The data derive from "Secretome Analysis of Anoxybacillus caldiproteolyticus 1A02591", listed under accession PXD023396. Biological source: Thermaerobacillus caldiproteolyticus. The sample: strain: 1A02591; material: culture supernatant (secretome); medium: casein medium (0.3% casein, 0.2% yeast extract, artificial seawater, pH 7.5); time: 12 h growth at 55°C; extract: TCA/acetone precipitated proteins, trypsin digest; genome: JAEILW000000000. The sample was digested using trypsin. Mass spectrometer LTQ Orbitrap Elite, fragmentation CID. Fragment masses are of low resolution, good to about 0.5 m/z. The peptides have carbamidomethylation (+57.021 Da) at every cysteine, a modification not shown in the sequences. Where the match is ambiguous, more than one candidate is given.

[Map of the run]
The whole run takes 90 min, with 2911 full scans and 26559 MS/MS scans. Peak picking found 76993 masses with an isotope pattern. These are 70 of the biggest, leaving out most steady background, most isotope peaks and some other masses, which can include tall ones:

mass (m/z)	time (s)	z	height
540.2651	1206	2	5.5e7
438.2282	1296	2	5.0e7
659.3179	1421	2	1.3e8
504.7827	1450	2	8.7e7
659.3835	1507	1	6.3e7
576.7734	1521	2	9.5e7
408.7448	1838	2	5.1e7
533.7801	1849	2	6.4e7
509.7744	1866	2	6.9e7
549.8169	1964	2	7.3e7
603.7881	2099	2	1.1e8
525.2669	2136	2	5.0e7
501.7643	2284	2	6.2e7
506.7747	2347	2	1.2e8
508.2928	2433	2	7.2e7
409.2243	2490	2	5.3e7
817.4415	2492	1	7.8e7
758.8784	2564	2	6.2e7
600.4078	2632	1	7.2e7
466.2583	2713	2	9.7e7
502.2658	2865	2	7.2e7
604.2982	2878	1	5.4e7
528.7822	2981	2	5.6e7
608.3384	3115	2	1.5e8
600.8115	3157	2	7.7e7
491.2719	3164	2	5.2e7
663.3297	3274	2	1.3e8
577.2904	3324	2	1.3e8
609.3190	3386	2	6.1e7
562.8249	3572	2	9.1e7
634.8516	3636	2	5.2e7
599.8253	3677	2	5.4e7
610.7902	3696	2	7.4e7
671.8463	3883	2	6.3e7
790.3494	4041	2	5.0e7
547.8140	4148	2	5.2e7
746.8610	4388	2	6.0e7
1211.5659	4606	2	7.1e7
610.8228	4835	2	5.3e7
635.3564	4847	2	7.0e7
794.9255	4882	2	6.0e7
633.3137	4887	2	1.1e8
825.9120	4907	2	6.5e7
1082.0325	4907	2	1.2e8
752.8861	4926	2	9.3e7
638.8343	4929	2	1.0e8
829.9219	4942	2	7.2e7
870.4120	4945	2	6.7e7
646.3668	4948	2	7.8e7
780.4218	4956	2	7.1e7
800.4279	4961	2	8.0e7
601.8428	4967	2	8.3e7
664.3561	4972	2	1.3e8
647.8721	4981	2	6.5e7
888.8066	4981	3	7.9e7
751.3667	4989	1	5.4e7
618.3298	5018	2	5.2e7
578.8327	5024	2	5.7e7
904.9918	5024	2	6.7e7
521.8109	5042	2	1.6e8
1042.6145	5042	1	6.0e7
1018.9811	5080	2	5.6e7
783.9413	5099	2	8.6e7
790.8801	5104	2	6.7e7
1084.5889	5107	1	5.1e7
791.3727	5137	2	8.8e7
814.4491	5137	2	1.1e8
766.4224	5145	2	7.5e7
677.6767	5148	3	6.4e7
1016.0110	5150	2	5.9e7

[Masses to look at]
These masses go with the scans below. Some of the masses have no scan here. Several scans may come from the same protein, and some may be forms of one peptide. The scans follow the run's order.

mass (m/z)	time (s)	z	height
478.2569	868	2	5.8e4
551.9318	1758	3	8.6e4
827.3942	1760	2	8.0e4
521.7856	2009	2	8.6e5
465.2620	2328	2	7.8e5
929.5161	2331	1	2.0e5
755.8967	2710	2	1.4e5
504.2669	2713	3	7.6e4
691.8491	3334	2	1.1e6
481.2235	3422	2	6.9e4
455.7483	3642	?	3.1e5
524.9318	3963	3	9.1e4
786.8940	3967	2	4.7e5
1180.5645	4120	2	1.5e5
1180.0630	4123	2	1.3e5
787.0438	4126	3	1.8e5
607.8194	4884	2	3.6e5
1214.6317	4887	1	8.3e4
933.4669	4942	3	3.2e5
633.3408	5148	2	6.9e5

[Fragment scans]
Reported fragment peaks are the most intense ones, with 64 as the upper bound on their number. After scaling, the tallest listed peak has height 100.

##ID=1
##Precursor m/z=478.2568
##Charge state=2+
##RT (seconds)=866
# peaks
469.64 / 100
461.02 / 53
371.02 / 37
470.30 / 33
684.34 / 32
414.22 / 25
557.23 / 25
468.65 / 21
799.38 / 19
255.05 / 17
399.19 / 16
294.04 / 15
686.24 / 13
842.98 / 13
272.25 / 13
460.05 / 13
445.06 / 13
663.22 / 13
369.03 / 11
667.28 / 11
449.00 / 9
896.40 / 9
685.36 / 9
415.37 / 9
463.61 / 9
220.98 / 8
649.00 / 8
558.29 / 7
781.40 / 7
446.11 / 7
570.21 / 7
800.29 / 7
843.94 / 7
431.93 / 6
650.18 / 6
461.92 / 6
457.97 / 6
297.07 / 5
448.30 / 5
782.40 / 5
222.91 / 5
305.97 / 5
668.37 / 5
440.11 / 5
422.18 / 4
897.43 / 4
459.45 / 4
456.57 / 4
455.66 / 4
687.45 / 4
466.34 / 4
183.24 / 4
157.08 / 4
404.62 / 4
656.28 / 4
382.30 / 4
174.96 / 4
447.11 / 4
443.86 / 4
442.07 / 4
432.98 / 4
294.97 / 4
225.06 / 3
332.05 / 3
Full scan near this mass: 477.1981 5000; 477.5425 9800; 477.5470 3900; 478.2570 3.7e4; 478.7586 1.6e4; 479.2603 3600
Ion assignments: 174.96 (y1 +R), 272.25 (y2 +P), 557.23 (y5 +GNN), 686.24 (y6 +E), 799.38 (y7 +I), 399.19 (b3 +RIE), 570.21 (b5 +GN), 684.34 (b6 +N), 157.08 (y1-H2O), 255.05 (y2-NH3), 667.28 (b6-NH3), 371.02 (a3), 656.28 (a6), 469.64 (precursor-H2O^2), 558.29 (y5 iso1), 685.36 (b6 iso1), 800.29 (y7 iso1)
Leading candidate: RIEGNNPR, firm, 99%

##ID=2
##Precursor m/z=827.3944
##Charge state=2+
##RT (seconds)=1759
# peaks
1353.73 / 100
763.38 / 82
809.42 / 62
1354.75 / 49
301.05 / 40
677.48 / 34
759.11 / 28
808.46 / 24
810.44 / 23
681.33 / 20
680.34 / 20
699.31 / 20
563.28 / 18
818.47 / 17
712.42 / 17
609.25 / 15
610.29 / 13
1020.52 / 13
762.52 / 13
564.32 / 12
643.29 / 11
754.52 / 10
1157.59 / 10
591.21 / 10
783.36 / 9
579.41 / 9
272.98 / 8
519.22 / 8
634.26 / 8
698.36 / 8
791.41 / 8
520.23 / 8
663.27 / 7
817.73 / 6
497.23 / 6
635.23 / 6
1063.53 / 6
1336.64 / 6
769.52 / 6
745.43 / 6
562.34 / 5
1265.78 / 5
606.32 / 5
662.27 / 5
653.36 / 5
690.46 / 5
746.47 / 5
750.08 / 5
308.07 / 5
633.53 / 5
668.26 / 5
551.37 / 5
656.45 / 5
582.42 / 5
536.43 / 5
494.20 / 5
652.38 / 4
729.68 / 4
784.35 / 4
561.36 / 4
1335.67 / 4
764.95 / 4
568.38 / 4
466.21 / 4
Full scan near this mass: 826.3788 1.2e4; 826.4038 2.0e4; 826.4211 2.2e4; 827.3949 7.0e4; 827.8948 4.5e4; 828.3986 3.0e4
Ion assignments: 591.21 (y5), 1020.52 (y9), 1157.59 (y10 +H), 579.41 (y10^2), 1353.73 (y12 +PV), 677.48 (y12^2), 759.11 (y13^2 +Y), 301.05 (b2 +HY), 497.23 (b4 +PV), 634.26 (b5 +H), 1063.53 (b9), 754.52 (b13^2), 1335.67 (y12-H2O), 1336.64 (y12-NH3), 606.32 (a5), 808.46 (a7), 1354.75 (y12 iso1)
Leading candidate: HYPVHSDNIAMNQK, firm, 99%

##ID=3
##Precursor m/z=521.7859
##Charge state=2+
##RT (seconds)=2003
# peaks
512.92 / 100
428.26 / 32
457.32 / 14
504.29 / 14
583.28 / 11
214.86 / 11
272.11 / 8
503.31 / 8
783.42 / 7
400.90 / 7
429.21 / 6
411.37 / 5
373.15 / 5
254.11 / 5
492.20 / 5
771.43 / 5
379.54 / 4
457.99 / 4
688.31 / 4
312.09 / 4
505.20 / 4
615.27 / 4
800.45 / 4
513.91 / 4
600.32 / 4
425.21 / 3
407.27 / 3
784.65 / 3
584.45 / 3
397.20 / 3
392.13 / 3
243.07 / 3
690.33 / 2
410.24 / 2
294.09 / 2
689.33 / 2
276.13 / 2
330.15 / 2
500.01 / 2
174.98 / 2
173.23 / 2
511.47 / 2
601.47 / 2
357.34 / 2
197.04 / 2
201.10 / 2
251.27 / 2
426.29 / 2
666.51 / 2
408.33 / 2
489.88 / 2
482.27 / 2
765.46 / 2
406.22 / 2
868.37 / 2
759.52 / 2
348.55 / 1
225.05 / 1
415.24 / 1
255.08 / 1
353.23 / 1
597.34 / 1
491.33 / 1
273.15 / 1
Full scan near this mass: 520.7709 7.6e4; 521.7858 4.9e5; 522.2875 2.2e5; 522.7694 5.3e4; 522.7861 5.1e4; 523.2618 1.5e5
Ion assignments: 174.98 (y1 +R), 272.11 (y2 +P), 428.26 (y3 +R), 600.32 (y5 +GD), 800.45 (y7 +SI), 457.32 (y8^2 +I), 243.07 (b2 +EI), 330.15 (b3 +S), 615.27 (b6 +IGD), 771.43 (b7 +R), 254.11 (y2-H2O), 410.24 (y3-H2O), 583.28 (y5-NH3), 783.42 (y7-NH3), 312.09 (b3-H2O), 425.21 (b4-H2O), 512.92 (precursor-H2O^2), 429.21 (y3 iso1), 584.45 (y5-NH3 iso1)
Leading candidate: EISIGDRPR, firm, 99%

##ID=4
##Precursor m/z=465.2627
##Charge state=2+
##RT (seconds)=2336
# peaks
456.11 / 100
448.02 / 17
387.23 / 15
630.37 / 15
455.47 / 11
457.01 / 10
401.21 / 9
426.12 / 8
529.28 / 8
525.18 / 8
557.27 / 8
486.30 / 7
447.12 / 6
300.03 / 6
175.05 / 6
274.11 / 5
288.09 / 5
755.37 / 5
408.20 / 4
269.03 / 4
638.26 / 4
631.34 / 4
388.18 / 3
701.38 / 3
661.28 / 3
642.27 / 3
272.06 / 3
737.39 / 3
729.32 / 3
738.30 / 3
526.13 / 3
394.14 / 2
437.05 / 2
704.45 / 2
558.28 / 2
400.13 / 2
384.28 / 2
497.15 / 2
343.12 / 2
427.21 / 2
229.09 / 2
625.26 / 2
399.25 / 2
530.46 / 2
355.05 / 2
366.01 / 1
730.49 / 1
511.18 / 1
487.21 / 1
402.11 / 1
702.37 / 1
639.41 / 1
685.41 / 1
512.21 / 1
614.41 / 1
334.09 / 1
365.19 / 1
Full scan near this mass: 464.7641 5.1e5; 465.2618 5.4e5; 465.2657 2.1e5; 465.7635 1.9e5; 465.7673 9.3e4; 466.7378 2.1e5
Ion assignments: 175.05 (y1 +R), 288.09 (y2 +L), 401.21 (y3 +I), 529.28 (y4 +Q), 630.37 (y5 +T), 701.38 (y6 +A), 408.20 (y7^2 +N), 300.03 (b4), 642.27 (b7 +TQI), 755.37 (b8 +L), 737.39 (b8-H2O), 272.06 (a4), 456.11 (precursor-H2O^2), 402.11 (y3 iso1), 530.46 (y4 iso1), 631.34 (y5 iso1), 702.37 (y6 iso1)
Leading candidate: GGNATQILR, firm, 99%

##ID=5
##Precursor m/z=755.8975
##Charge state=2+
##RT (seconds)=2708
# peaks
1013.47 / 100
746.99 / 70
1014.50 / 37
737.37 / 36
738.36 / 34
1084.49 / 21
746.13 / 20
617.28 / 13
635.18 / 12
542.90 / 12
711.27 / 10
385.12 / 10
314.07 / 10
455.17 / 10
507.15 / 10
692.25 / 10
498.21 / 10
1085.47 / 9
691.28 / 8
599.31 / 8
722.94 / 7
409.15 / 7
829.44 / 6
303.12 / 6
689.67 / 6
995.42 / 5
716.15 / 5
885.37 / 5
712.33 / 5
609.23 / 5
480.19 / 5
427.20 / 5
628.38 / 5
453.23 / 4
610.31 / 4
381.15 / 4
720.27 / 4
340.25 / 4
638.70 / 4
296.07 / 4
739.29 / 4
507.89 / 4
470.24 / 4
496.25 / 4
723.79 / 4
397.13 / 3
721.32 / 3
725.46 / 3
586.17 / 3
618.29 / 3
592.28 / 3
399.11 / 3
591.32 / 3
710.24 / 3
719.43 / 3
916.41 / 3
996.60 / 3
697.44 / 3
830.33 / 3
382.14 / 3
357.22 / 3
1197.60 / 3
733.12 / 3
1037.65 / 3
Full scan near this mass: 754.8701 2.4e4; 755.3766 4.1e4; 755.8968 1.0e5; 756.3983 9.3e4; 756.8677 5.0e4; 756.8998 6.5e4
Ion assignments: 303.12 (y2 +RK), 617.28 (y5 +QAD), 829.44 (y7 +PD), 916.41 (y8 +S), 1013.47 (y9 +P), 507.15 (y9^2), 1084.49 (y10 +A), 542.90 (y10^2), 1197.60 (y11 +L), 635.18 (y12^2 +A), 691.28 (y13^2 +I), 314.07 (b3 +EIA), 427.20 (b4 +L), 498.21 (b5 +A), 995.42 (y9-H2O), 296.07 (b3-H2O), 409.15 (b4-H2O), 480.19 (b5-H2O), 399.11 (a4), 470.24 (a5), 746.99 (precursor-H2O^2), 618.29 (y5 iso1), 830.33 (y7 iso1), 996.60 (y9-H2O iso1), 1014.50 (y9 iso1), 1085.47 (y10 iso1)
Leading candidate: EIALAPSPDQADRK, firm, 99%

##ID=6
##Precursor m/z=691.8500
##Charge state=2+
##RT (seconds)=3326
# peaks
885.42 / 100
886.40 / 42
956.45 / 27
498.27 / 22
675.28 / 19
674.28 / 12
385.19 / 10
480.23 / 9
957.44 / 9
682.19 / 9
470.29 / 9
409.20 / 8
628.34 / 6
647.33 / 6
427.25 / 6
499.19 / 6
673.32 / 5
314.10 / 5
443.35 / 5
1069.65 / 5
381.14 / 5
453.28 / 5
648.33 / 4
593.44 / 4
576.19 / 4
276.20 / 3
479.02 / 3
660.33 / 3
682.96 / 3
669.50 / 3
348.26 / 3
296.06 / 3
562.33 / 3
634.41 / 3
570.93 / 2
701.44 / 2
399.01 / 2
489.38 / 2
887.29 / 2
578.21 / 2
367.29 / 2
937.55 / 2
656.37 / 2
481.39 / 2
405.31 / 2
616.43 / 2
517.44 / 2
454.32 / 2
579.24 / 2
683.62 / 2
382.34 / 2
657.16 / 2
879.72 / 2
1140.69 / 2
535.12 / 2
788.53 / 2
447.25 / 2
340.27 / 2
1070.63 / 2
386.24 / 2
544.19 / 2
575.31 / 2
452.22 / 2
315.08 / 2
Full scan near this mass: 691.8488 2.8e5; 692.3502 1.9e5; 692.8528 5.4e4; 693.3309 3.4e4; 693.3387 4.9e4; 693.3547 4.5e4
Compared with scan 5, this peptide measures about 128.10 Da lighter. Recurring here: scan 5's b3, b4 and b5. Shifted by that mass, divided by the ion's charge: that scan's y5 to 489.38 (y4 here), y7 to 701.44 (y6 here), y9 to 885.42 (y8 here), y9^2 to 443.35 (y8^2 here), y10 to 956.45 (y9 here).
Ion assignments: 489.38 (y4), 701.44 (y6 +PD), 885.42 (y8 +PS), 443.35 (y8^2), 956.45 (y9 +A), 1069.65 (y10 +L), 570.93 (y11^2 +A), 314.10 (b3 +EIA), 427.25 (b4 +L), 498.27 (b5 +A), 296.06 (b3-H2O), 409.20 (b4-H2O), 480.23 (b5-H2O), 470.29 (a5), 481.39 (b5-H2O iso1), 499.19 (b5 iso1), 886.40 (y8 iso1), 957.44 (y9 iso1), 1070.63 (y10 iso1)
Leading candidate: EIALAPSPDQADR, firm, 99%

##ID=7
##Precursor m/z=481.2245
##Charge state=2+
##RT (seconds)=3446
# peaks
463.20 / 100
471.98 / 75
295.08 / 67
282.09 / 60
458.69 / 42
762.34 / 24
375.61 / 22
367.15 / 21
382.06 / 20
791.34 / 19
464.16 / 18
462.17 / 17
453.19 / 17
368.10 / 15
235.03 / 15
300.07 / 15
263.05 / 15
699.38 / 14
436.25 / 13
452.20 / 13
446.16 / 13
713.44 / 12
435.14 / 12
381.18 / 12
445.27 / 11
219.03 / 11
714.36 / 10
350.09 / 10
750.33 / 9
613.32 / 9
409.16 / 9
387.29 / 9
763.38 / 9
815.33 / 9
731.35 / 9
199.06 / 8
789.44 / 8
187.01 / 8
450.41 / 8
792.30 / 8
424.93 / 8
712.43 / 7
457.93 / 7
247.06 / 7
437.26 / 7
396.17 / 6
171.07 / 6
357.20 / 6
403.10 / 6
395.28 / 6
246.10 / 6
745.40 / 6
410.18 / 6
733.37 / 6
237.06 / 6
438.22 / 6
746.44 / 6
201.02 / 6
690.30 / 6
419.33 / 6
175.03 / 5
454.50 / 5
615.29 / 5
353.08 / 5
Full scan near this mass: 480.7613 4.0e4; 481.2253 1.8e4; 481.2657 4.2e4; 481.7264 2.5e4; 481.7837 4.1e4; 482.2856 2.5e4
Ion assignments: none made
Leading candidate: no confident match

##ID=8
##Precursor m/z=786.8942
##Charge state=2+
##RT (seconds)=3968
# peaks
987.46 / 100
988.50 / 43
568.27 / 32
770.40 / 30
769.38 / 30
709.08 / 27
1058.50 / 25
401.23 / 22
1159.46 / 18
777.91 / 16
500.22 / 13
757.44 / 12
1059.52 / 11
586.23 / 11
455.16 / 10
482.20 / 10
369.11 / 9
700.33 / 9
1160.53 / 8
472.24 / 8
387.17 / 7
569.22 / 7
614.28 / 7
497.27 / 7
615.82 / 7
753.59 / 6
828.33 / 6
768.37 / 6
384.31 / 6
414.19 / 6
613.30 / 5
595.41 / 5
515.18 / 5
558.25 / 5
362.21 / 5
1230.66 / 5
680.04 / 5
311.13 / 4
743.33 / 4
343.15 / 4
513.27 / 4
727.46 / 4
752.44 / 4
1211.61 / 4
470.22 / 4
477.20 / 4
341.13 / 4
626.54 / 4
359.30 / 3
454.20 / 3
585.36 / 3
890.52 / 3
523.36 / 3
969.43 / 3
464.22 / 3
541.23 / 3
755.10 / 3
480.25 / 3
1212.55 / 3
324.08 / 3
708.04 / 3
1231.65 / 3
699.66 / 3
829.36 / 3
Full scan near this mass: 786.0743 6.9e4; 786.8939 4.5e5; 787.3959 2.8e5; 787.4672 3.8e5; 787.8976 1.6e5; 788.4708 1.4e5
Ion assignments: 362.21 (y4), 477.20 (y5 +D), 614.28 (y6 +H), 727.46 (y7 +L), 890.52 (y8 +Y), 987.46 (y9 +P), 1058.50 (y10 +A), 1159.46 (y11 +T), 1230.66 (y12 +A), 615.82 (y12^2), 709.08 (y13^2 +W), 343.15 (b3 +GVW), 414.19 (b4 +A), 515.18 (b5 +T), 586.23 (b6 +A), 1211.61 (b11), 969.43 (y9-H2O), 497.27 (b5-H2O), 568.27 (b6-H2O), 828.33 (b8-H2O), 558.25 (a6), 777.91 (precursor-H2O^2), 829.36 (b8-H2O iso1), 988.50 (y9 iso1), 1059.52 (y10 iso1), 1160.53 (y11 iso1), 1231.65 (y12 iso1)
Leading candidate: GVWATAPYLHDGSAK, firm, 99%

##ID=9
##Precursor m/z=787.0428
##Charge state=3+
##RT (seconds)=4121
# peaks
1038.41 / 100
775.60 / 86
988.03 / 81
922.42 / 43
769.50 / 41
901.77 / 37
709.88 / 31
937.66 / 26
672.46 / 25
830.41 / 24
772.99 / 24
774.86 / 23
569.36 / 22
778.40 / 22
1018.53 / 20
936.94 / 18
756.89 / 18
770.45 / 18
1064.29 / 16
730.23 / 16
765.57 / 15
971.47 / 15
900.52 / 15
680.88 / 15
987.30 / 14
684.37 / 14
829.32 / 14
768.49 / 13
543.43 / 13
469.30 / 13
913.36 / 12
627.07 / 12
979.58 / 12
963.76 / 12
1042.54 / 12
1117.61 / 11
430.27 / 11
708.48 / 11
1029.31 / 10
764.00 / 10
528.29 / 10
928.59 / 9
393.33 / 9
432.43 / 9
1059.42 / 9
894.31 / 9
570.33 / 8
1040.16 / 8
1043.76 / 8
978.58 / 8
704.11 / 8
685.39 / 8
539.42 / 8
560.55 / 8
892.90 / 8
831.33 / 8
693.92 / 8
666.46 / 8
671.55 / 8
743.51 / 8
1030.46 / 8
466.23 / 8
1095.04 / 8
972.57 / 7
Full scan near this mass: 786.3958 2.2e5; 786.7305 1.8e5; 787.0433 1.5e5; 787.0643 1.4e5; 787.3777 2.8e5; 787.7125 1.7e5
Ion assignments: 830.41 (y8), 901.77 (y16^2), 1038.41 (y19^2 +TTA), 765.57 (b14^2), 469.30 (b5-H2O or y4-H2O), 672.46 (y6 or b7), 936.94 (y17^2 or b18^2), 831.33 (y8 iso1)
Leading candidate: GNLTTANTDYLHDIGTANPQDK, good, 90%

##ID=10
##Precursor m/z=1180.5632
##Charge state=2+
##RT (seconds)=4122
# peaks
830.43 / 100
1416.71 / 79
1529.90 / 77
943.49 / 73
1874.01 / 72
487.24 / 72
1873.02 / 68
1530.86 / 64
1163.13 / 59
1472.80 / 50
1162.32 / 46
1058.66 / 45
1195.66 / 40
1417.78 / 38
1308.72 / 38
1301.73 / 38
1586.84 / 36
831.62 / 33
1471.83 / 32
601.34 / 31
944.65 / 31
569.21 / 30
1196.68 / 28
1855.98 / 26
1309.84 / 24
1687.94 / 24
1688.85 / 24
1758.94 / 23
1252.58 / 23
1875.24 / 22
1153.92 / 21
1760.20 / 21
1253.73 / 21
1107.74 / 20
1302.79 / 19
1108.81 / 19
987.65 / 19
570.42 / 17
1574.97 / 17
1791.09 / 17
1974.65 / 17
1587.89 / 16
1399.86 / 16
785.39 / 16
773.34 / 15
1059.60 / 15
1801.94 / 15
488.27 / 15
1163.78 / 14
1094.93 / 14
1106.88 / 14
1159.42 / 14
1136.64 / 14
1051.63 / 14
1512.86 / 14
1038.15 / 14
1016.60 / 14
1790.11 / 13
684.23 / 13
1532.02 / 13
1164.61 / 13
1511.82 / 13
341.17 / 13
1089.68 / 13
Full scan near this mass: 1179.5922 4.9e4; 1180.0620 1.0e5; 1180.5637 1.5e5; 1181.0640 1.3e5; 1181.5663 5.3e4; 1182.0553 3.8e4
Ion assignments: 601.34 (y5), 830.43 (y8 +GTA), 943.49 (y9 +I), 1058.66 (y10 +D), 1195.66 (y11 +H), 1308.72 (y12 +L), 1471.83 (y13 +Y), 1586.84 (y14 +D), 1801.94 (y16 +NT), 1873.02 (y17 +A), 987.65 (y18^2 +T), 1038.15 (y19^2 +T), 1094.93 (y20^2 +L), 1051.63 (b10), 1301.73 (b12 +LH), 1416.71 (b13 +D), 1529.90 (b14 +I), 1758.94 (b17 +GTA), 1511.82 (b14-H2O), 1512.86 (b14-NH3), 1136.64 (a11), 487.24 (y4 or b5), 773.34 (y7 or b8), 1687.94 (y15 or b16), 1855.98 (b18-NH3 or y17-NH3), 831.62 (y8 iso1), 944.65 (y9 iso1), 1059.60 (y10 iso1), 1196.68 (y11 iso1), 1302.79 (b12 iso1), 1309.84 (y12 iso1), 1417.78 (b13 iso1), 1530.86 (b14 iso1), 1587.89 (y14 iso1), 1874.01 (y17 iso1)
Leading candidate: GNLTTANTDYLHDIGTANPQDK selected as M+1, firm, 99%

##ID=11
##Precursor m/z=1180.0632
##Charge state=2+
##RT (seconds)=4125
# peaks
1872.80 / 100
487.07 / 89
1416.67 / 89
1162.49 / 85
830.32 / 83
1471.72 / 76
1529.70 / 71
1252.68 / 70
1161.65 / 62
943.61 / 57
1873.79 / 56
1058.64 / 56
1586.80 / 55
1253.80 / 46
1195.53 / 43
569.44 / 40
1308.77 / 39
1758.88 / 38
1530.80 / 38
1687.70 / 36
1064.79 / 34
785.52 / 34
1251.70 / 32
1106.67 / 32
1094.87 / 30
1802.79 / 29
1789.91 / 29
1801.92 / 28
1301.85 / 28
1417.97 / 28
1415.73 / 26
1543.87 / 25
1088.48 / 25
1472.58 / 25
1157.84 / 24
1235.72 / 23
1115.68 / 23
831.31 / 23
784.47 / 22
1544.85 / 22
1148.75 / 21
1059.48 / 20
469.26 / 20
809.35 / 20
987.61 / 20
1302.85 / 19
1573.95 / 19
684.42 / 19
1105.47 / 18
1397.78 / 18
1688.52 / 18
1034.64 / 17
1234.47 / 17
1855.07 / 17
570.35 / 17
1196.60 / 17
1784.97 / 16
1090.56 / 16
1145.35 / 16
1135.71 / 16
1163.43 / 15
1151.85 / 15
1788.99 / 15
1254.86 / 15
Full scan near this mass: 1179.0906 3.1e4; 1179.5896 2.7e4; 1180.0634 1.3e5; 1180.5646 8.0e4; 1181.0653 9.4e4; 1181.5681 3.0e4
Ion assignments: 830.32 (y8), 943.61 (y9 +I), 1058.64 (y10 +D), 1195.53 (y11 +H), 1308.77 (y12 +L), 1471.72 (y13 +Y), 1586.80 (y14 +D), 1687.70 (y15 +T), 1801.92 (y16 +N), 1872.80 (y17 +A), 987.61 (y18^2 +T), 1094.87 (y20^2 +LT), 1151.85 (y21^2 +N), 1416.67 (b13), 1529.70 (b14 +I), 1758.88 (b17 +GTA), 469.26 (b5-H2O or y4-H2O), 487.07 (y4 or b5), 831.31 (y8 iso1), 1059.48 (y10 iso1), 1196.60 (y11 iso1), 1472.58 (y13 iso1), 1530.80 (b14 iso1), 1688.52 (y15 iso1), 1802.79 (y16 iso1), 1873.79 (y17 iso1)
Leading candidate: GNLTTANTDYLHDIGTANPQDK, firm, 99%

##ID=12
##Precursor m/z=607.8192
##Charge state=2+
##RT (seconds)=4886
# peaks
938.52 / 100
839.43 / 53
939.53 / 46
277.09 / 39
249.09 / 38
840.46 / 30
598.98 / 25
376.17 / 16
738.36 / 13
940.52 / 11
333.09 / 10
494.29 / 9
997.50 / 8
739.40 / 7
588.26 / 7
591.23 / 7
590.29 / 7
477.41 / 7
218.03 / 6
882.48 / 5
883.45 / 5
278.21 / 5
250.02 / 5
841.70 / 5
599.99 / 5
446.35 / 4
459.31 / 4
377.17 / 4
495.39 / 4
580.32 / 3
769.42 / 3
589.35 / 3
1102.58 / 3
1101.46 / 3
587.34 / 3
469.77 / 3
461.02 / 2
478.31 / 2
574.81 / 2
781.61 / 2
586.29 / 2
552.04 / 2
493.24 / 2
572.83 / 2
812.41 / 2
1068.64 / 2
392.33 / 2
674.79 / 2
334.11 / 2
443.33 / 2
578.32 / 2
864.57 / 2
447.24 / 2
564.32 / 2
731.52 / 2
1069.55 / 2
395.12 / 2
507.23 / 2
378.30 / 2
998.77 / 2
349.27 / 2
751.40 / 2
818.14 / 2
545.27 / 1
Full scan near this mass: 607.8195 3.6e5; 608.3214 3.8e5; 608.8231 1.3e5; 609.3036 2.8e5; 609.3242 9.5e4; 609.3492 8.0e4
Ion assignments: 218.03 (y2 +AK), 333.09 (y3 +D), 446.35 (y4 +L), 738.36 (y6 +EY), 839.43 (y7 +T), 938.52 (y8 +V), 469.77 (y8^2), 1101.46 (y9 +Y), 277.09 (b2 +LY), 376.17 (b3 +V), 477.41 (b4 +T), 769.42 (b6 +EY), 882.48 (b7 +L), 997.50 (b8 +D), 591.23 (y5-H2O), 459.31 (b4-H2O), 588.26 (b5-H2O), 751.40 (b6-H2O), 249.09 (a2), 598.98 (precursor-H2O^2), 377.17 (b3 iso1), 447.24 (y4 iso1), 478.31 (b4 iso1), 589.35 (b5-H2O iso1), 739.40 (y6 iso1), 840.46 (y7 iso1), 939.53 (y8 iso1)
Leading candidate: LYVTEYLDAK, firm, 99%

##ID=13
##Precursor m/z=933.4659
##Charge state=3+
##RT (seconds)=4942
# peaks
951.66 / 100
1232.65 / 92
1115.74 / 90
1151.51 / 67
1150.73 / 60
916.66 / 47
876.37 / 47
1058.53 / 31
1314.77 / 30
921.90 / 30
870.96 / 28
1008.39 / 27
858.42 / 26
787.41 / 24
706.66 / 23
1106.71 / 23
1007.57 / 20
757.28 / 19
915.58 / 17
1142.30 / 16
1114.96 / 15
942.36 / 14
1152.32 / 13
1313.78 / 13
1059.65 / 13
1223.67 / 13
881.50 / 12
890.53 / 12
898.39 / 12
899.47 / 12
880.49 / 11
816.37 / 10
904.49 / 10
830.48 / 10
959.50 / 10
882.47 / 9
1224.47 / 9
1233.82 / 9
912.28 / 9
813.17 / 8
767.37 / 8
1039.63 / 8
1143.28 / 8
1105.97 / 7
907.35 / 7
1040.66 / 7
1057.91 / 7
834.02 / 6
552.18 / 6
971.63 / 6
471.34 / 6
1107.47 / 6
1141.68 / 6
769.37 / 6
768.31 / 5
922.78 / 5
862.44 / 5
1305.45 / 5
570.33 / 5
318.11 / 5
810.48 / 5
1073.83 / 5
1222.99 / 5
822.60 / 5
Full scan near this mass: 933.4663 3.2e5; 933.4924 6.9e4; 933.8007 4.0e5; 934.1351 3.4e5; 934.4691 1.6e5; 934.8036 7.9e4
Ion assignments: 830.48 (y7), 959.50 (y8 +E), 1314.77 (y11 +NKL), 706.66 (y12^2 +P), 858.42 (y15^2 +SDT), 915.58 (y16^2 +D), 1007.57 (y18^2 +IA), 1058.53 (y19^2 +T), 1114.96 (y20^2 +N), 1150.73 (y21^2 +A), 1313.78 (y23^2 +YY), 876.37 (y23^3), 570.33 (b5), 898.39 (b8 +NTI), 1141.68 (y21-H2O^2), 318.11 (b3-H2O), 552.18 (b5-H2O), 880.49 (b8-H2O), 881.50 (b8-NH3), 757.28 (y13^2 or a7), 767.37 (b7-H2O or y21^3)
Leading candidate: ATYYANTIADSDTPNKLEQSLQQVK, firm, 99%

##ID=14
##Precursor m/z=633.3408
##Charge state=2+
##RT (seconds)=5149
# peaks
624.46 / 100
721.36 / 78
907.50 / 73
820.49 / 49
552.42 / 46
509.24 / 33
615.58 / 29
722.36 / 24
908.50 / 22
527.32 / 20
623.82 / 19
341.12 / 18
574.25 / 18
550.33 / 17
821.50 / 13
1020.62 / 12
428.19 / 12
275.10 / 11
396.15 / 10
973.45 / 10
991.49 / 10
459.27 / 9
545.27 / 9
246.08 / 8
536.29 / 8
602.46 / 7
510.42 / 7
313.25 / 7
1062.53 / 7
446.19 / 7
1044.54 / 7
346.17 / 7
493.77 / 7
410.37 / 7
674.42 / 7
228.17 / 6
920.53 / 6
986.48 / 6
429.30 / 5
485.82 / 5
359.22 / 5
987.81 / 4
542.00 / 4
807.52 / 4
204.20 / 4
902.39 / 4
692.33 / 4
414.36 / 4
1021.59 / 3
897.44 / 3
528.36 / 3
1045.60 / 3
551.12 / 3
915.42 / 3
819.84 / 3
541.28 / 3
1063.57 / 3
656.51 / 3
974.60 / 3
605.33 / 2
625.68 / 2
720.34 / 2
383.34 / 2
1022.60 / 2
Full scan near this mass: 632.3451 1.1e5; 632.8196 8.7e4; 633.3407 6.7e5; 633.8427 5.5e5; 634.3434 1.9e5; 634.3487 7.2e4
Ion assignments: 204.20 (y2 +GK), 275.10 (y3 +A), 346.17 (y4 +A), 459.27 (y5 +L), 574.25 (y6 +D), 721.36 (y7 +F), 820.49 (y8 +V), 907.50 (y9 +S), 1020.62 (y10 +L), 246.08 (b3 +SGT), 359.22 (b4 +L), 446.19 (b5 +S), 545.27 (b6 +V), 692.33 (b7 +F), 920.53 (b9 +DL), 991.49 (b10 +A), 1062.53 (b11 +A), 552.42 (y11-H2O^2), 228.17 (b3-H2O), 341.12 (b4-H2O), 428.19 (b5-H2O), 527.32 (b6-H2O), 674.42 (b7-H2O), 902.39 (b9-H2O), 973.45 (b10-H2O), 1044.54 (b11-H2O), 624.46 (precursor-H2O^2), 528.36 (b6-H2O iso1), 722.36 (y7 iso1), 821.50 (y8 iso1), 908.50 (y9 iso1), 974.60 (b10-H2O iso1), 1021.59 (y10 iso1), 1045.60 (b11-H2O iso1), 1063.57 (b11 iso1)
Leading candidate: SGTLSVFDLAAGK, firm, 99%

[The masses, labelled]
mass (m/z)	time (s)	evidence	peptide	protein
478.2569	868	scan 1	RIEGNNPR	YVTN family beta-propeller protein (A0A7V9Z4K9)
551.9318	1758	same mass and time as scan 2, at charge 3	HYPVHSDNIAMNQK	YVTN family beta-propeller protein (A0A7V9Z4K9)
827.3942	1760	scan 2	HYPVHSDNIAMNQK	YVTN family beta-propeller protein (A0A7V9Z4K9)
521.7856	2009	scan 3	EISIGDRPR	YVTN family beta-propeller protein (A0A7V9Z4K9)
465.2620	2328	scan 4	GGNATQILR	YVTN family beta-propeller protein (A0A7V9Z4K9)
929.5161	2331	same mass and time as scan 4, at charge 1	GGNATQILR	YVTN family beta-propeller protein (A0A7V9Z4K9)
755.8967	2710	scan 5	EIALAPSPDQADRK	YVTN family beta-propeller protein (A0A7V9Z4K9)
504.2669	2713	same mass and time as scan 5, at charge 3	EIALAPSPDQADRK	YVTN family beta-propeller protein (A0A7V9Z4K9)
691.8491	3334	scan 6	EIALAPSPDQADR	YVTN family beta-propeller protein (A0A7V9Z4K9)
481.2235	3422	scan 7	unlabelled	-
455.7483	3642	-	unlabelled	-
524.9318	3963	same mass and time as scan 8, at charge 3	GVWATAPYLHDGSAK	YVTN family beta-propeller protein (A0A7V9Z4K9)
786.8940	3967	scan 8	GVWATAPYLHDGSAK	YVTN family beta-propeller protein (A0A7V9Z4K9)
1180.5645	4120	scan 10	GNLTTANTDYLHDIGTANPQDK selected as M+1	YVTN family beta-propeller protein (A0A7V9Z4K9)
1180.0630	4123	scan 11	GNLTTANTDYLHDIGTANPQDK	YVTN family beta-propeller protein (A0A7V9Z4K9)
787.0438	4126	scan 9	GNLTTANTDYLHDIGTANPQDK	YVTN family beta-propeller protein (A0A7V9Z4K9)
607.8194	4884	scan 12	LYVTEYLDAK	YVTN family beta-propeller protein (A0A7V9Z4K9)
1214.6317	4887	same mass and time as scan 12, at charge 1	LYVTEYLDAK	YVTN family beta-propeller protein (A0A7V9Z4K9)
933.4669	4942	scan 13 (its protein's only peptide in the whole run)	ATYYANTIADSDTPNKLEQSLQQVK	ABC-2 type transport system permease protein (A0A7W0C044) (rests on one peptide)
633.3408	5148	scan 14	SGTLSVFDLAAGK	YVTN family beta-propeller protein (A0A7V9Z4K9)

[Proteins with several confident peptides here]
- Scans 1, 2, 3, 4, 5, 6, 8, 9, 10, 11, 12 and 14: 10 peptides of YVTN family beta-propeller protein (HNR31_000666, A0A7V9Z4K9, Thermaerobacillus caldiproteolyticus). These scans cover residues 33-46, 141-153, 157-165, 176-185, 199-212, 323-339, 559-580 and 606-620 of its 653 residues.